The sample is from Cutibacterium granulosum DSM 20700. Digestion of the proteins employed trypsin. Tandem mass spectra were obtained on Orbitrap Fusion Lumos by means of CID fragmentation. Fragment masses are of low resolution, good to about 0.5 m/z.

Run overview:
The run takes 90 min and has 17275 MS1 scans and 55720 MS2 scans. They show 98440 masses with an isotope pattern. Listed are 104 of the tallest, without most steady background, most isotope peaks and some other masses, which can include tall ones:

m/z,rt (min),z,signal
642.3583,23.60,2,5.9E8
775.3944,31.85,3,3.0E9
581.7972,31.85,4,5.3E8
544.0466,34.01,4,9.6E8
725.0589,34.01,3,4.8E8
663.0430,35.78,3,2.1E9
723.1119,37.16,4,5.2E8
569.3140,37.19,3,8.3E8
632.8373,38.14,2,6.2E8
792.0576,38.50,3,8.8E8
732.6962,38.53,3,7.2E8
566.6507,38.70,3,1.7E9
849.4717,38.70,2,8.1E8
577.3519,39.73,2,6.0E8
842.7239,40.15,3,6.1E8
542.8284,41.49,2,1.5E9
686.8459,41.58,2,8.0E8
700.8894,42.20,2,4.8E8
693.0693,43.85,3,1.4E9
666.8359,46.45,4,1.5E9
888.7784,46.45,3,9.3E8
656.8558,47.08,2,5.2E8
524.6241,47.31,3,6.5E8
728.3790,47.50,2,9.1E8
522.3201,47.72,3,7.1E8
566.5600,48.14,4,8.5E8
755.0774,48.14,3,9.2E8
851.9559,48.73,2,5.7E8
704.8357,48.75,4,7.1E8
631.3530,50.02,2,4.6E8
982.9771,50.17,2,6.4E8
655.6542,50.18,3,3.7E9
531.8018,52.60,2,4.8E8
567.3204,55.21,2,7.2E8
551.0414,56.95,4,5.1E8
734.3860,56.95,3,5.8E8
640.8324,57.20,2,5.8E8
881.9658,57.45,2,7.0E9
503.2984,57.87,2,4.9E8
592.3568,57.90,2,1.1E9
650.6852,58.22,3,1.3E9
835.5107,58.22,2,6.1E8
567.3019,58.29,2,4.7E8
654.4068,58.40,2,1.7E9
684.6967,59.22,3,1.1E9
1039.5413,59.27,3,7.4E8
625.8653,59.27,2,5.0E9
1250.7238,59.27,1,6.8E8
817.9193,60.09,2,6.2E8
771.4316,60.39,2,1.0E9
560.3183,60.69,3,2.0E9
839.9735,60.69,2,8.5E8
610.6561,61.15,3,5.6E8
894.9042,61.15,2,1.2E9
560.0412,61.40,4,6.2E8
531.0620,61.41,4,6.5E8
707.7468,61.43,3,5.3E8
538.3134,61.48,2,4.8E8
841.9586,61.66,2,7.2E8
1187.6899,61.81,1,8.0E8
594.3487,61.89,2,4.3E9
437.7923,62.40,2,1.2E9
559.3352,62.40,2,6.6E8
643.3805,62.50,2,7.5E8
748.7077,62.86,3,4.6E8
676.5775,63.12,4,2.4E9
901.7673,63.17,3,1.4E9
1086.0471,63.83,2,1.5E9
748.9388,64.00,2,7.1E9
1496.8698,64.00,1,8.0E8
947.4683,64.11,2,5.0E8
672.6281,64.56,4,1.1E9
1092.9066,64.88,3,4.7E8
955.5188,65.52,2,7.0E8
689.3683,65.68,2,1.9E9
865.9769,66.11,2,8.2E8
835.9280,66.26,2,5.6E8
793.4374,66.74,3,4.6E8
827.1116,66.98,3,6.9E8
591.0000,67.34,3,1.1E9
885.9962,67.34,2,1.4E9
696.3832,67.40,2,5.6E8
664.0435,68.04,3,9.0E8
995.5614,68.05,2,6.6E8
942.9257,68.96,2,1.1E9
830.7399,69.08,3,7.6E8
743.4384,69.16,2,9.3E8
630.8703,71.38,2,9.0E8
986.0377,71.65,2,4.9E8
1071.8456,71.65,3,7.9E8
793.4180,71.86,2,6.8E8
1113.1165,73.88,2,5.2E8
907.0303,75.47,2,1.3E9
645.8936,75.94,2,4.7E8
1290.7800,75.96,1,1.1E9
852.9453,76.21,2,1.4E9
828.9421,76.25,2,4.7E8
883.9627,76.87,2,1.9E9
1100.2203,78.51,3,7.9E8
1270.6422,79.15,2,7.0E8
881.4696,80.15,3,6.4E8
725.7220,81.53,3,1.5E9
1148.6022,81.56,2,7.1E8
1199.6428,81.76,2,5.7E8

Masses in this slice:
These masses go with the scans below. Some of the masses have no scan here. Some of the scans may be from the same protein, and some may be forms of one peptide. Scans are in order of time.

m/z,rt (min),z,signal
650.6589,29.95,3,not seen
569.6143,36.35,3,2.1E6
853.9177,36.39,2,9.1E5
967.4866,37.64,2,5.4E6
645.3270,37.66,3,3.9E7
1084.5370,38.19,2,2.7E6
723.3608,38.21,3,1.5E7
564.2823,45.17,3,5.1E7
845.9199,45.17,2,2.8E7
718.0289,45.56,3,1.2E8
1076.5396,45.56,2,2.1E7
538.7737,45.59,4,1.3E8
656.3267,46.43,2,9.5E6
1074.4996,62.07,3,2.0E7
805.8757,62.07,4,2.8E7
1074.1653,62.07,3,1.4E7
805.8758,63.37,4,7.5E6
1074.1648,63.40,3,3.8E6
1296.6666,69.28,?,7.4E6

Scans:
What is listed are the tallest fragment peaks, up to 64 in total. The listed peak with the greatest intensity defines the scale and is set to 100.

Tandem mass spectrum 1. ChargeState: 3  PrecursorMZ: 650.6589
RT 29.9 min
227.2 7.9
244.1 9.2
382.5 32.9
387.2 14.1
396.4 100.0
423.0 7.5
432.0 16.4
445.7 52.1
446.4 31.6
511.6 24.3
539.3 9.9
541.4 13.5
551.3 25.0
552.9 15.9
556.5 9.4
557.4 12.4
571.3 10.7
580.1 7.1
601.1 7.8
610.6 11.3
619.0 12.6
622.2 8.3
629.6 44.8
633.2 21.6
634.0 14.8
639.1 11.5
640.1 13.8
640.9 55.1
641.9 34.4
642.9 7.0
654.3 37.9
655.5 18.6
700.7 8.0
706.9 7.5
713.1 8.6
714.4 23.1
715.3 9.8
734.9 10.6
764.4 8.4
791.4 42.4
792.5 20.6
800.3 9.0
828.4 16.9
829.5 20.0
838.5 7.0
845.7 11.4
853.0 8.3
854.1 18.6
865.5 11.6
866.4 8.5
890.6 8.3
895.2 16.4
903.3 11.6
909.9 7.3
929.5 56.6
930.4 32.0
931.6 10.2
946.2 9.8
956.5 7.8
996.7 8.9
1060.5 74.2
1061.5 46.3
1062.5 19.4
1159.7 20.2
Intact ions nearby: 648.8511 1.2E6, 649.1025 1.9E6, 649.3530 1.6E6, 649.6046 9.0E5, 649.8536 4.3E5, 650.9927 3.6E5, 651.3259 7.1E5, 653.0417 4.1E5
Assignments:
551.3	y5
714.4	y6
828.4	y7
929.5	y8
1060.5	y9
1159.7	y10
580.1	y10(2+)
854.1	y15(2+)
244.1	b2
539.3	b5
654.3	b6
791.4	b7
396.4	b7(2+)
890.6	b8
445.7	b8(2+)
511.6	b9(2+)
619.0	b11(2+)
700.7	b12(2+)
571.3	y10-H2O(2+)
227.2	b2-NH3
552.9	b10-H2O(2+)
734.9	b13-H2O(2+)
655.5	b6 isotope
715.3	y6 isotope
792.5	b7 isotope
930.4	y8 isotope
1061.5	y9 isotope
Candidate peptides:
- SRPVVDHVMTNYSGM[Oxidation]LK	0.99
From: Fructose-bisphosphate aldolase (H641_04568, U1GFN0)

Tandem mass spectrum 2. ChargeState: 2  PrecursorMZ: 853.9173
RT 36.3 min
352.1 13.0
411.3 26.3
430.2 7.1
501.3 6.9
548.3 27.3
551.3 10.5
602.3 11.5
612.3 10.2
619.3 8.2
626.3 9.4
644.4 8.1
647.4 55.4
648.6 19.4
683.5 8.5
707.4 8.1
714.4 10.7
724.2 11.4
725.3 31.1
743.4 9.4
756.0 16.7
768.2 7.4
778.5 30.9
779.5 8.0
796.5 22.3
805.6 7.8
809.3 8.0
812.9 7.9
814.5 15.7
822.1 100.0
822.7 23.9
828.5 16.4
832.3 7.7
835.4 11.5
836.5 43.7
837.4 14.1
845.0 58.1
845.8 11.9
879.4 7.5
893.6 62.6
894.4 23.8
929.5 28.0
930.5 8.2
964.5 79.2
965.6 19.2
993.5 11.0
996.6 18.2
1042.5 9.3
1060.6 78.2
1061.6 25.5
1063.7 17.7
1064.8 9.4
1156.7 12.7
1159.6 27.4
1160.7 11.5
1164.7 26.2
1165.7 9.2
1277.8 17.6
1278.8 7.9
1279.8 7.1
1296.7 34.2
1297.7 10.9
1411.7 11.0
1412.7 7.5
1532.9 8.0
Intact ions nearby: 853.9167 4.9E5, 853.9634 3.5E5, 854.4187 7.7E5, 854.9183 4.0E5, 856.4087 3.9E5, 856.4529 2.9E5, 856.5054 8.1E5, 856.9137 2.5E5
Compared with scan 1, the neutral mass is about 243.13 Da lighter. Shared peaks include scan 1's y5, y6, y7, y8, y9 and y10. Moved by the same mass: that scan's b6 to 411.3 (b4 here), b7 to 548.3 (b5 here), b8 to 647.4 (b6 here).
Assignments:
551.3	y5
714.4	y6
828.5	y7
929.5	y8
1060.6	y9
1159.6	y10
1296.7	y11
1411.7	y12
756.0	y13(2+)
805.6	y14(2+)
411.3	b4
548.3	b5
647.4	b6
778.5	b7
879.4	b8
993.5	b9
1156.7	b10
1042.5	y9-H2O
619.3	a6
845.0	parent-H2O(2+)
648.6	b6 isotope
779.5	b7 isotope
930.5	y8 isotope
1061.6	y9 isotope
1160.7	y10 isotope
1297.7	y11 isotope
1412.7	y12 isotope
Candidate peptides:
- PVVDHVMTNYSGM[Oxidation]LK	0.99
From: Fructose-bisphosphate aldolase (H641_04568, U1GFN0)

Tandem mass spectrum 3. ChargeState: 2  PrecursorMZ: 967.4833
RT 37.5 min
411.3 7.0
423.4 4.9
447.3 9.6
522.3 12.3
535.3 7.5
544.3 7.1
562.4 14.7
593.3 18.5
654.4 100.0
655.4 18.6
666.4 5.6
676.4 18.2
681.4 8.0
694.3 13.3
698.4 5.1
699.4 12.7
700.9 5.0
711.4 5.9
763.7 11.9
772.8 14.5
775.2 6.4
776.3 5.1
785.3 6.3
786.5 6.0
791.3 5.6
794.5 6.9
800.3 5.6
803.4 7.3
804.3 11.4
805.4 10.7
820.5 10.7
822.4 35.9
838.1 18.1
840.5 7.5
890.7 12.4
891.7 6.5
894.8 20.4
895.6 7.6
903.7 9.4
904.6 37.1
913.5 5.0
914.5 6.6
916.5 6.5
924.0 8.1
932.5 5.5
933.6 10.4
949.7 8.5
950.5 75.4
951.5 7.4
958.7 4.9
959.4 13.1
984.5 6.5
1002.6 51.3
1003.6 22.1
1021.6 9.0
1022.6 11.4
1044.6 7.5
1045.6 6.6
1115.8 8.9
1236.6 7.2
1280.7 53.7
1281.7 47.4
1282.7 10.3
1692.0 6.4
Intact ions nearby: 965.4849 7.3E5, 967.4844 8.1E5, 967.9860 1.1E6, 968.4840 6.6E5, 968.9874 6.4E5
Against scan 1, the neutral mass is about 16.00 Da lighter. Recurring here: scan 1's b6, b7 and b8. Shifted by that mass: scan 1's y5 to 535.3, y6 to 698.4, y8 to 913.5, y9 to 1044.6.
Assignments:
535.3	y5
698.4	y6
913.5	y8
1044.6	y9
1280.7	y11
924.0	y16(2+)
654.4	b6
791.3	b7
890.7	b8
1021.6	b9
1236.6	b11
838.1	b15(2+)
894.8	b16(2+)
681.4	y6-NH3
794.5	y7-H2O
423.4	b4-NH3
522.3	b5-NH3
958.7	parent-H2O(2+)
959.4	parent-NH3(2+)
655.4	b6 isotope
891.7	b8 isotope
1281.7	y11 isotope
Candidate peptides:
- SRPVVDHVMTNYSGMLK	0.99
From: Fructose-bisphosphate aldolase (H641_04568, U1GFN0)

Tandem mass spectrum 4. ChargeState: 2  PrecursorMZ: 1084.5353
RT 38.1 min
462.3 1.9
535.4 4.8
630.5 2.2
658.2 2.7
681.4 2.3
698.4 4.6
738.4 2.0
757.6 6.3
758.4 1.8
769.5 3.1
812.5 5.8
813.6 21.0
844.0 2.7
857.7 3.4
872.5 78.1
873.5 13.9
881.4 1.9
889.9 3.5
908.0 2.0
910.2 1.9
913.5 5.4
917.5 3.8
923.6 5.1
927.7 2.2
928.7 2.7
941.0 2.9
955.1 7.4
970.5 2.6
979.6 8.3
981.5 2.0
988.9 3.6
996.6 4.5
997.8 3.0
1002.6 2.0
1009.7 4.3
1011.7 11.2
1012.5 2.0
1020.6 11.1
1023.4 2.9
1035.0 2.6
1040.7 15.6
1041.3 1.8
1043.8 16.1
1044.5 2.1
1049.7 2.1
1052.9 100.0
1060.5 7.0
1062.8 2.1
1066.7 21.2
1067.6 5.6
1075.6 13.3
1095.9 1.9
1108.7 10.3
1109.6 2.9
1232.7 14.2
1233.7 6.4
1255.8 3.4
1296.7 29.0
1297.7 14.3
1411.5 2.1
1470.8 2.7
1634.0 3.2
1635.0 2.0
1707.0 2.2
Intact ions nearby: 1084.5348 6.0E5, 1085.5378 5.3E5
Relative to scan 1, this peptide measures about 218.10 Da heavier. Recurring here: scan 1's y9. Shifted by that mass: that scan's b2 to 462.3 (b4 here), b5 to 757.6 (b7 here), b6 to 872.5 (b8 here), b7 to 1009.7 (b9 here), b8 to 1108.7 (b10 here).
Assignments:
535.4	y5
698.4	y6
812.5	y7
913.5	y8
1060.5	y9
1296.7	y11
1707.0	y15
462.3	b4
757.6	b7
872.5	b8
1009.7	b9
1108.7	b10
1470.8	b13
1634.0	b14
1011.7	b18(2+)
681.4	y6-NH3
630.5	a6
1075.6	parent-H2O(2+)
873.5	b8 isotope
1109.6	b10 isotope
1297.7	y11 isotope
1635.0	b14 isotope
Candidate peptides:
- AFSRPVVDHVM[Oxidation]TNYSGMLK	0.99
From: Fructose-bisphosphate aldolase (H641_04568, U1GFN0)

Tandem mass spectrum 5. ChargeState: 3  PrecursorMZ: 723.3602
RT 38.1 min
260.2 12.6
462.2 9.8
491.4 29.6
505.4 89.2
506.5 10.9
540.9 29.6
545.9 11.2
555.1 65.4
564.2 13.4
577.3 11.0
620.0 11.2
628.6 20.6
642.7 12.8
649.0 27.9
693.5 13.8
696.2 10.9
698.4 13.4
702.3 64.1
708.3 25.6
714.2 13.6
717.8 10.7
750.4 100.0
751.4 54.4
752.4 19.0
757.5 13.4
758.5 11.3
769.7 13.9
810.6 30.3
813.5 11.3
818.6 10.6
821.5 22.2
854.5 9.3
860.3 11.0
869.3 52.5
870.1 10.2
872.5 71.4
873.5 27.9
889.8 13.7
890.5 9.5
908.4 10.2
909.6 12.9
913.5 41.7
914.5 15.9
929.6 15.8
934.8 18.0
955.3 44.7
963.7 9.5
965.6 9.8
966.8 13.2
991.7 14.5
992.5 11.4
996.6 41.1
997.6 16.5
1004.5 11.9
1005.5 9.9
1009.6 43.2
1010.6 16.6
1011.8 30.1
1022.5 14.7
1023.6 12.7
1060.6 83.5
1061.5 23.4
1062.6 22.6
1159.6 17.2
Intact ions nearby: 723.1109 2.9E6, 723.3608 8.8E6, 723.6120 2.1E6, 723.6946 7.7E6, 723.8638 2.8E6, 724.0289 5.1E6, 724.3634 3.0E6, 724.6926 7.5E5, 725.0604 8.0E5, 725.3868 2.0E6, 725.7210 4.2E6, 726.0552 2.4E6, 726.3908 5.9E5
The same neutral mass as scan 4, in a different charge state and at about the same time. The peaks in common include scan 4's b4, b7, b8, b9, b18(2+), y6, y8 and y9.
Assignments:
260.2	y2
698.4	y6
913.5	y8
1060.6	y9
1159.6	y10
649.0	y11(2+)
462.2	b4
757.5	b7
872.5	b8
1009.6	b9
505.4	b9(2+)
555.1	b10(2+)
628.6	b11(2+)
889.8	b16(2+)
955.3	b17(2+)
1011.8	b18(2+)
717.8	parent-H2O(3+)
873.5	b8 isotope
914.5	y8 isotope
1010.6	b9 isotope
1061.5	y9 isotope
Candidate peptides:
- AFSRPVVDHVM[Oxidation]TNYSGMLK	0.70
- AFSRPVVDHVMTNYSGM[Oxidation]LK	0.25
From: Fructose-bisphosphate aldolase (H641_04568, U1GFN0)

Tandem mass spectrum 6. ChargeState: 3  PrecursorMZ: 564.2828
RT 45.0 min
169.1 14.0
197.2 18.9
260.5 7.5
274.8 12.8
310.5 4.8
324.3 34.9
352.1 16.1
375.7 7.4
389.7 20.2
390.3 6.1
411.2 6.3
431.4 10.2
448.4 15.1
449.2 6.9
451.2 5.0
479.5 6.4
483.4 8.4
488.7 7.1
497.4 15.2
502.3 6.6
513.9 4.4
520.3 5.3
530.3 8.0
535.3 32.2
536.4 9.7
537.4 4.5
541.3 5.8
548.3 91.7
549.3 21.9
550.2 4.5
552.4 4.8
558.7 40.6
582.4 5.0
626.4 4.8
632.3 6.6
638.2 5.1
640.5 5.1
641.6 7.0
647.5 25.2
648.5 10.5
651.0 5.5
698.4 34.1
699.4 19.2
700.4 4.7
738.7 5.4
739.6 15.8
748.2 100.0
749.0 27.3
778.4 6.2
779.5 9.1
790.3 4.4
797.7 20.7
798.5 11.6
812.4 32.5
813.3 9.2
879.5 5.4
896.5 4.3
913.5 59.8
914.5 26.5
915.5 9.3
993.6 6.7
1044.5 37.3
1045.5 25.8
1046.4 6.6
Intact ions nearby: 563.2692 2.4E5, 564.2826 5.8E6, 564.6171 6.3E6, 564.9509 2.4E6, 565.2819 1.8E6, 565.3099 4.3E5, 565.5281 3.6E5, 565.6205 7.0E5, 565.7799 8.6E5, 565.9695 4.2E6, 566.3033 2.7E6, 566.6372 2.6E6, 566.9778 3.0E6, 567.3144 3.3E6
Against scan 2, this peptide measures about 15.99 Da lighter. The peaks in common include scan 2's b4, b5, b6, b7, b8 and b9. Shifted by that mass: that scan's y5 to 535.3, y6 to 698.4, y7 to 812.4, y8 to 913.5, y9 to 1044.5.
Assignments:
535.3	y5
698.4	y6
812.4	y7
913.5	y8
1044.5	y9
748.2	y13(2+)
797.7	y14(2+)
197.2	b2
411.2	b4
548.3	b5
274.8	b5(2+)
647.5	b6
324.3	b6(2+)
778.4	b7
389.7	b7(2+)
879.5	b8
993.6	b9
497.4	b9(2+)
651.0	b12(2+)
896.5	y8-NH3
530.3	b5-H2O
431.4	b8-H2O(2+)
169.1	a2
520.3	a5
448.4	y4 or y8-H2O(2+)
558.7	parent-H2O(3+)
536.4	y5 isotope
549.3	b5 isotope
648.5	b6 isotope
699.4	y6 isotope
813.3	y7 isotope
914.5	y8 isotope
1045.5	y9 isotope
Candidate peptides:
- PVVDHVMTNYSGMLK	0.99
From: Fructose-bisphosphate aldolase (H641_04568, U1GFN0)

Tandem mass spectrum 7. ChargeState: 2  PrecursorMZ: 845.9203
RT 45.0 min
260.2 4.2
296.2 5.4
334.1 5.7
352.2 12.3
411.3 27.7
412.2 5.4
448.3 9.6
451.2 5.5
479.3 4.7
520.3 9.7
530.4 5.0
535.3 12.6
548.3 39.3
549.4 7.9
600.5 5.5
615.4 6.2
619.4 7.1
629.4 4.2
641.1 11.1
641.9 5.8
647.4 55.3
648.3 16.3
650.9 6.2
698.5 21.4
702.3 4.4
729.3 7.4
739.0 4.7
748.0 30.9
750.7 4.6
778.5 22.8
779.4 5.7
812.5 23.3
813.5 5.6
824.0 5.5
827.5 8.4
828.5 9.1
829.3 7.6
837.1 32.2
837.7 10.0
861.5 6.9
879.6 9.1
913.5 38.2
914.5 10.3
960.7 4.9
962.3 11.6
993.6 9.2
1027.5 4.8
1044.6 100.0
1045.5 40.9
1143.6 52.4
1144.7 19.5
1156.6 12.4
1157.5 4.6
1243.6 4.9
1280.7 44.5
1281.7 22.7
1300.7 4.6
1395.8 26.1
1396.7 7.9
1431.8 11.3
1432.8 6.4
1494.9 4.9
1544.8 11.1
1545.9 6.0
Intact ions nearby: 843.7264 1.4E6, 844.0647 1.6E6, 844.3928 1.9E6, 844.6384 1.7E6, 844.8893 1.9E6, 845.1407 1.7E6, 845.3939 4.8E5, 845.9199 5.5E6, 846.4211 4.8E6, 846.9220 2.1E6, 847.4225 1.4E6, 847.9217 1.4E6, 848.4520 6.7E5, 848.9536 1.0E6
The same neutral mass as scan 6, at another charge and at about the same time. The peaks in common include scan 6's b9, b12(2+), y5, y6, y7, y8, y9 and y13(2+).
Assignments:
260.2	y2
448.3	y4
535.3	y5
698.5	y6
812.5	y7
913.5	y8
1044.6	y9
1143.6	y10
1280.7	y11
641.1	y11(2+)
1395.8	y12
1494.9	y13
748.0	y13(2+)
296.2	b3
411.3	b4
548.3	b5
647.4	b6
778.5	b7
879.6	b8
993.6	b9
1156.6	b10
1243.6	b11
1300.7	b12
650.9	b12(2+)
1431.8	b13
1544.8	b14
1027.5	y9-NH3
739.0	y13-H2O(2+)
530.4	b5-H2O
629.4	b6-H2O
861.5	b8-H2O
520.3	a5
619.4	a6
837.1	parent-H2O(2+)
412.2	b4 isotope
549.4	b5 isotope
648.3	b6 isotope
779.4	b7 isotope
813.5	y7 isotope
914.5	y8 isotope
1045.5	y9 isotope
1144.7	y10 isotope
1157.5	b10 isotope
1281.7	y11 isotope
1396.7	y12 isotope
1432.8	b13 isotope
1545.9	b14 isotope
Candidate peptides:
- PVVDHVMTNYSGMLK	0.99
From: Fructose-bisphosphate aldolase (H641_04568, U1GFN0)

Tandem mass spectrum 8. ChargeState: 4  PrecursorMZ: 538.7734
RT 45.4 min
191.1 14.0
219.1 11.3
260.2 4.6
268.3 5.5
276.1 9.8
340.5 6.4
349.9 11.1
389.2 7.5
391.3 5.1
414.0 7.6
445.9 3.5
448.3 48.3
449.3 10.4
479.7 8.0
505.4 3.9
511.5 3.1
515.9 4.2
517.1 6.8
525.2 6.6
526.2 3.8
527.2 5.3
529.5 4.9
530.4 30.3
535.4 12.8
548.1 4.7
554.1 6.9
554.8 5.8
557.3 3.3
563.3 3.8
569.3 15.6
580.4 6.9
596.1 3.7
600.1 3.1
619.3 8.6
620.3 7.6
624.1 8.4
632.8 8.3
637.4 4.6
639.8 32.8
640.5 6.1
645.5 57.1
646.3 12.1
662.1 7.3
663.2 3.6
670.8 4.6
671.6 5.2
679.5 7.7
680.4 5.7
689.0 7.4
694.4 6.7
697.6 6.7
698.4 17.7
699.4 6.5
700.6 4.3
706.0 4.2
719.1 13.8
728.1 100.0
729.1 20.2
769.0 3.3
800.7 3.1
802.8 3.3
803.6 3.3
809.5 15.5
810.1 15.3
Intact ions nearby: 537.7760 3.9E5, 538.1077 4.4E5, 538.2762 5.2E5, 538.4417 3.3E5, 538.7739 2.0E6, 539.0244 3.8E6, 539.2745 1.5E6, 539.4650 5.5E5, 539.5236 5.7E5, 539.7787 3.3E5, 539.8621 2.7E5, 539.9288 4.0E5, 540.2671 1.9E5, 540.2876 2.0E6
Against scan 7, this peptide measures about 461.24 Da heavier. The peaks in common include that scan's y2, y4 and y5.
Assignments:
260.2	y2
391.3	y3
448.3	y4
535.4	y5
349.9	y6(2+)
645.5	y17(3+)
219.1	b2
728.1	b13(2+)
809.5	b14(2+)
569.3	b15(3+)
719.1	b13-H2O(2+)
191.1	a2
698.4	y6 or y12(2+)
449.3	y4 isotope
Candidate peptides:
- AFSRPVVDHVMTNYSGMLK	0.99
From: Fructose-bisphosphate aldolase (H641_04568, U1GFN0)

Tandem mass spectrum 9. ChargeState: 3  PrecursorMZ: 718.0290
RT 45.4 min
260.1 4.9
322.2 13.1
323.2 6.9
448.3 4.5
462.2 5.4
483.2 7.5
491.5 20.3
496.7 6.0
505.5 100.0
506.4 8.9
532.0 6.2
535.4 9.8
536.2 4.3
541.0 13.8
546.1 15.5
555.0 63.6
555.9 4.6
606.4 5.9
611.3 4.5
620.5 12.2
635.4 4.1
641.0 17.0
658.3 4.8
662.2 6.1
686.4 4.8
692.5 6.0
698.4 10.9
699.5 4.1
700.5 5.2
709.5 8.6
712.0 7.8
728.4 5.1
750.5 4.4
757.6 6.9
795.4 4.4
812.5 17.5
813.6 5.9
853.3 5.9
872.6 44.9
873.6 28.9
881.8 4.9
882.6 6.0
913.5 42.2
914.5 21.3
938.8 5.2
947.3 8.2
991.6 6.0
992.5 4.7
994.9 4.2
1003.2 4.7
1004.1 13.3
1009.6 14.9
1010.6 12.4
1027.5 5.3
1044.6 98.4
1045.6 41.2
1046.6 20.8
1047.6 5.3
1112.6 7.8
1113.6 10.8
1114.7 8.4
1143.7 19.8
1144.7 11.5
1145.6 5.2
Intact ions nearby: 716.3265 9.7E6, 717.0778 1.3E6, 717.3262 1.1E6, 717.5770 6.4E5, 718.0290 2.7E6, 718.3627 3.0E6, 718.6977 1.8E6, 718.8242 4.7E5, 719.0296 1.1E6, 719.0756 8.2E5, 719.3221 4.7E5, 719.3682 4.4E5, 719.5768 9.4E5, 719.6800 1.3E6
Compared with scan 4, this peptide measures about 15.99 Da lighter. The peaks in common include that scan's b4, b7, b8, b9, y5, y6, y7 and y8. Moved by the same mass: scan 4's y9 to 1044.6.
Assignments:
448.3	y4
535.4	y5
698.4	y6
812.5	y7
913.5	y8
1044.6	y9
1143.7	y10
641.0	y11(2+)
462.2	b4
757.6	b7
872.6	b8
1009.6	b9
505.5	b9(2+)
555.0	b10(2+)
620.5	b11(2+)
947.3	b17(2+)
991.6	b9-H2O
546.1	b10-H2O(2+)
536.2	y5 isotope
699.5	y6 isotope
813.6	y7 isotope
873.6	b8 isotope
914.5	y8 isotope
992.5	b9-H2O isotope
1045.6	y9 isotope
1144.7	y10 isotope
Candidate peptides:
- AFSRPVVDHVMTNYSGMLK	0.99
From: Fructose-bisphosphate aldolase (H641_04568, U1GFN0)

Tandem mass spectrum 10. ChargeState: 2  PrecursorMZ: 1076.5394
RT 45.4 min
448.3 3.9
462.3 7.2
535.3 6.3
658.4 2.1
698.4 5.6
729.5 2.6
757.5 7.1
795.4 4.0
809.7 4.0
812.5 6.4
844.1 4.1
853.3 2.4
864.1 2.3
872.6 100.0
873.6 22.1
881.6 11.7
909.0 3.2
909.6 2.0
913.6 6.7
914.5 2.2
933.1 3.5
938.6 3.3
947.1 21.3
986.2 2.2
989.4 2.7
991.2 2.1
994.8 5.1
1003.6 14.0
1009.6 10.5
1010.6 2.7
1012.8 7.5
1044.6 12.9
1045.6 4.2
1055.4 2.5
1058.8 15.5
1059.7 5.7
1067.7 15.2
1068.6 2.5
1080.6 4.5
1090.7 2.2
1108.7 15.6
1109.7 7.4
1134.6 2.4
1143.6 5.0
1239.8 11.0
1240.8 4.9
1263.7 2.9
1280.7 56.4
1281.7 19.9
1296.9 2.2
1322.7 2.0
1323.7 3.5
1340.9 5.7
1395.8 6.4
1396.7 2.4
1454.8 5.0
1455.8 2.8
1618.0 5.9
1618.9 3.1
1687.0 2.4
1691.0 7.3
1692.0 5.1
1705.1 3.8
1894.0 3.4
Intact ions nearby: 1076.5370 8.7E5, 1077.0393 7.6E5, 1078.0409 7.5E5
Same neutral mass as scan 9, in a different charge state and at about the same time. Shared peaks include that scan's b17(2+), y4, y5, y6, y7, y8, y9 and y10.
Assignments:
448.3	y4
535.3	y5
698.4	y6
812.5	y7
913.6	y8
1044.6	y9
1143.6	y10
1280.7	y11
1395.8	y12
1691.0	y15
462.3	b4
658.4	b6
757.5	b7
872.6	b8
1009.6	b9
1108.7	b10
1239.8	b11
1340.9	b12
1454.8	b13
1618.0	b14
1705.1	b15
881.6	b16(2+)
947.1	b17(2+)
1003.6	b18(2+)
795.4	y7-NH3
1263.7	y11-NH3
1090.7	b10-H2O
1322.7	b12-H2O
1323.7	b12-NH3
1687.0	b15-H2O
729.5	a7
1067.7	parent-H2O(2+)
873.6	b8 isotope
914.5	y8 isotope
1010.6	b9 isotope
1045.6	y9 isotope
1109.7	b10 isotope
1240.8	b11 isotope
1281.7	y11 isotope
1396.7	y12 isotope
1455.8	b13 isotope
1618.9	b14 isotope
1692.0	y15 isotope
Candidate peptides:
- AFSRPVVDHVMTNYSGMLK	0.99
From: Fructose-bisphosphate aldolase (H641_04568, U1GFN0)

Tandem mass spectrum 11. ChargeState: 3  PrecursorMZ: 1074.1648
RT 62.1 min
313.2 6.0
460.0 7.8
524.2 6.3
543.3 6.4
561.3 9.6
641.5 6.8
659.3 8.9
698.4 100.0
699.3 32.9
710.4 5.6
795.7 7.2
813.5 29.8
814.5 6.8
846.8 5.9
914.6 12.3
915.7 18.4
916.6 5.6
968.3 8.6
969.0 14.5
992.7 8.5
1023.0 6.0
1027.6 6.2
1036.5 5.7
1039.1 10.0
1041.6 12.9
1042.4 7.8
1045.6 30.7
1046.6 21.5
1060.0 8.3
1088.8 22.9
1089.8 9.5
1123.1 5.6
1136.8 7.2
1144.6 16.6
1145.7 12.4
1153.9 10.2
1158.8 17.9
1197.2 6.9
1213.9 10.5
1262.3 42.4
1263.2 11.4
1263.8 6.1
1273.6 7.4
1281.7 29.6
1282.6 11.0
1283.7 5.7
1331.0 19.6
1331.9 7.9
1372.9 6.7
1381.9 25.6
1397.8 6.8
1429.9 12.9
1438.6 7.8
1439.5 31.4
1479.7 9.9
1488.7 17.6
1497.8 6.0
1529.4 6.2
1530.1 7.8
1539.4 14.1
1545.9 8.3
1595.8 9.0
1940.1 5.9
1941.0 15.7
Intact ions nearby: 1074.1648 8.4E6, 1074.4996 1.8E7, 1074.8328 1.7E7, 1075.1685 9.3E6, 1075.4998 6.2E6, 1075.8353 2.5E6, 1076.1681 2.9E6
Compared with scan 9, this peptide measures about 1068.41 Da heavier. Shared peaks include scan 9's y6 and y11(2+). Shifted by that mass, divided by the ion's charge: that scan's b10(2+) to 1088.8 (b19(2+) here).
Assignments:
698.4	y6
813.5	y7
914.6	y8
1045.6	y9
1144.6	y10
1281.7	y11
641.5	y11(2+)
846.8	y15(2+)
968.3	y17(2+)
1041.6	y18(2+)
1158.8	y20(2+)
1331.0	y23(2+)
1438.6	y25(2+)
992.7	y26(3+)
561.3	b5
1940.1	b17
1039.1	b18(2+)
1088.8	b19(2+)
1153.9	b20(2+)
1262.3	b22(2+)
1027.6	y9-H2O
1263.8	y11-H2O
1429.9	y25-H2O(2+)
543.3	b5-H2O
659.3	b6-NH3
699.3	y6 isotope
814.5	y7 isotope
1046.6	y9 isotope
1145.7	y10 isotope
1282.6	y11 isotope
Candidate peptides:
- MNVDTDTQYAFSRPVVDHVMTN[Deamidated]YSGMLK	0.95
From: Fructose-bisphosphate aldolase (H641_04568, U1GFN0)

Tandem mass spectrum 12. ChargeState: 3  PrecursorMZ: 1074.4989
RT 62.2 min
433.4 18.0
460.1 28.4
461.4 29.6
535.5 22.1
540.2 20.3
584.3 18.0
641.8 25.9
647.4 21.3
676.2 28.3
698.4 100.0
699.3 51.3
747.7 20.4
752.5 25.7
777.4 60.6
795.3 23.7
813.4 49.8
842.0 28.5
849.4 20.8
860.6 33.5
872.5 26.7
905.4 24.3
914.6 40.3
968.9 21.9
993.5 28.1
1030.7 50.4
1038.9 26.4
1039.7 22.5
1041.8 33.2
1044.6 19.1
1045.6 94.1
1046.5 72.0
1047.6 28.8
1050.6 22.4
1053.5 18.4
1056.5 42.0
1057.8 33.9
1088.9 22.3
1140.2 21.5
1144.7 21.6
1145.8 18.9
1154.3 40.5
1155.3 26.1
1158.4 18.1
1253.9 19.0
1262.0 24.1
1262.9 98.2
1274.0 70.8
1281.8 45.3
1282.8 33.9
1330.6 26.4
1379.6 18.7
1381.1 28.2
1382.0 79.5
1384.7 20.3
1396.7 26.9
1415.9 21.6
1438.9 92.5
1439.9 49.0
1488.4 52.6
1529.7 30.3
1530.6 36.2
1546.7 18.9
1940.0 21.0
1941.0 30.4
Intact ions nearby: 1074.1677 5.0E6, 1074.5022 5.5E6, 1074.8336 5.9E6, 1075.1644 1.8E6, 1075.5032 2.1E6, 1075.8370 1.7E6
Assignments:
698.4	y6
813.4	y7
914.6	y8
1045.6	y9
1144.7	y10
1281.8	y11
1396.7	y12
1041.8	y18(2+)
1158.4	y20(2+)
849.4	y22(3+)
1330.6	y23(2+)
1381.1	y24(2+)
1438.9	y25(2+)
1488.4	y26(2+)
460.1	b4
676.2	b6
777.4	b7
905.4	b8
1529.7	b13
1940.0	b17
1038.9	b18(2+)
1088.9	b19(2+)
1154.3	b20(2+)
1262.0	b22(2+)
842.0	b22(3+)
1415.9	b25(2+)
1379.6	y12-NH3
699.3	y6 isotope
1046.5	y9 isotope
1145.8	y10 isotope
1282.8	y11 isotope
1941.0	b17 isotope
Candidate peptides:
- MNVDTDTQYAFSRPVVDHVMTN[Deamidated]YSGMLK with an M+1 precursor	0.90
From: Fructose-bisphosphate aldolase (H641_04568, U1GFN0)

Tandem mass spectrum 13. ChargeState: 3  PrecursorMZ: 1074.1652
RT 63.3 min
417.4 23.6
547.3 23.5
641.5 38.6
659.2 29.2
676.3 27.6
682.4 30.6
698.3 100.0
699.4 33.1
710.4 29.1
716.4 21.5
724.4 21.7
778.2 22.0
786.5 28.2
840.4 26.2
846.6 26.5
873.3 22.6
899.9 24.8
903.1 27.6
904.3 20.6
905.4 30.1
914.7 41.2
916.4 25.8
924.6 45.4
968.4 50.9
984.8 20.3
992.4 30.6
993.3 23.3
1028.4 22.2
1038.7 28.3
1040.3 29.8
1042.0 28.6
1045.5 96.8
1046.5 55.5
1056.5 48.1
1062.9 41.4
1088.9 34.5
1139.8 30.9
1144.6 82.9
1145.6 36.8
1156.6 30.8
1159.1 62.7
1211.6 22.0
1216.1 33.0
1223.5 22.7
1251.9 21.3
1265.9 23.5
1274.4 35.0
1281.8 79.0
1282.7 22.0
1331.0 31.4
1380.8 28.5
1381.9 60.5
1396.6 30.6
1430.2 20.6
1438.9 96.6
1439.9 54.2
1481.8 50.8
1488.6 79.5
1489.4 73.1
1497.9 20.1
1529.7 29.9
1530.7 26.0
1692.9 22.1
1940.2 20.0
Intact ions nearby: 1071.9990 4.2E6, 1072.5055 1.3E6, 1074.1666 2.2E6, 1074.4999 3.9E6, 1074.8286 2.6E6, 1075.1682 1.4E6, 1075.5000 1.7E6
Same precursor as scan 11. The peaks in common include that scan's y11, y11(2+), y15(2+), y17(2+), y18(2+), y20(2+), y23(2+) and y25(2+).
Assignments:
698.3	y6
914.7	y8
1045.5	y9
1144.6	y10
1281.8	y11
641.5	y11(2+)
1396.6	y12
846.6	y15(2+)
924.6	y16(2+)
968.4	y17(2+)
1042.0	y18(2+)
1159.1	y20(2+)
1331.0	y23(2+)
1438.9	y25(2+)
1488.6	y26(2+)
676.3	b6
905.4	b8
1139.8	b10
1529.7	b13
1940.2	b17
1088.9	b19(2+)
699.4	y6 isotope
1046.5	y9 isotope
1145.6	y10 isotope
1282.7	y11 isotope
1530.7	b13 isotope
Candidate peptides:
- MNVDTDTQYAFSRPVVDHVMTN[Deamidated]YSGMLK	0.90
From: Fructose-bisphosphate aldolase (H641_04568, U1GFN0)

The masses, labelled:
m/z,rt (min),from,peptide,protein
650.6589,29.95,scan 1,SRPVVDHVMTNYSGM[Oxidation]LK,Fructose-bisphosphate aldolase (U1GFN0)
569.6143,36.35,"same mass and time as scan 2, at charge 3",PVVDHVMTNYSGM[Oxidation]LK,Fructose-bisphosphate aldolase (U1GFN0)
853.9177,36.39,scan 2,PVVDHVMTNYSGM[Oxidation]LK,Fructose-bisphosphate aldolase (U1GFN0)
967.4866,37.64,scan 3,SRPVVDHVMTNYSGMLK,Fructose-bisphosphate aldolase (U1GFN0)
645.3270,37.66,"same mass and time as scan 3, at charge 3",SRPVVDHVMTNYSGMLK,Fructose-bisphosphate aldolase (U1GFN0)
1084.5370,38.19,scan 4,AFSRPVVDHVM[Oxidation]TNYSGMLK,Fructose-bisphosphate aldolase (U1GFN0)
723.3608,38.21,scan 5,AFSRPVVDHVM[Oxidation]TNYSGMLK (site uncertain),Fructose-bisphosphate aldolase (U1GFN0)
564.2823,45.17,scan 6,PVVDHVMTNYSGMLK,Fructose-bisphosphate aldolase (U1GFN0)
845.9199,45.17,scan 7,PVVDHVMTNYSGMLK,Fructose-bisphosphate aldolase (U1GFN0)
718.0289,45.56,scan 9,AFSRPVVDHVMTNYSGMLK,Fructose-bisphosphate aldolase (U1GFN0)
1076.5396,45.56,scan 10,AFSRPVVDHVMTNYSGMLK,Fructose-bisphosphate aldolase (U1GFN0)
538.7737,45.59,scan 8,AFSRPVVDHVMTNYSGMLK,Fructose-bisphosphate aldolase (U1GFN0)
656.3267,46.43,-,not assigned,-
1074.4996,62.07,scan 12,MNVDTDTQYAFSRPVVDHVMTN[Deamidated]YSGMLK with an M+1 precursor,Fructose-bisphosphate aldolase (U1GFN0)
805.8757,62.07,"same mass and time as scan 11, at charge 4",MNVDTDTQYAFSRPVVDHVMTN[Deamidated]YSGMLK,Fructose-bisphosphate aldolase (U1GFN0)
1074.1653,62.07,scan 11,MNVDTDTQYAFSRPVVDHVMTN[Deamidated]YSGMLK,Fructose-bisphosphate aldolase (U1GFN0)
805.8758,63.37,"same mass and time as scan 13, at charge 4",MNVDTDTQYAFSRPVVDHVMTN[Deamidated]YSGMLK,Fructose-bisphosphate aldolase (U1GFN0)
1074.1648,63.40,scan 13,MNVDTDTQYAFSRPVVDHVMTN[Deamidated]YSGMLK,Fructose-bisphosphate aldolase (U1GFN0)
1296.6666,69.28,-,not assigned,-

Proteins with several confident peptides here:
- Scans 1, 2, 3, 4, 5, 6, 7, 8, 9, 10, 11, 12 and 13: 4 peptides of Fructose-bisphosphate aldolase (H641_04568, U1GFN0). These scans cover residues 270-297 of its 341 residues.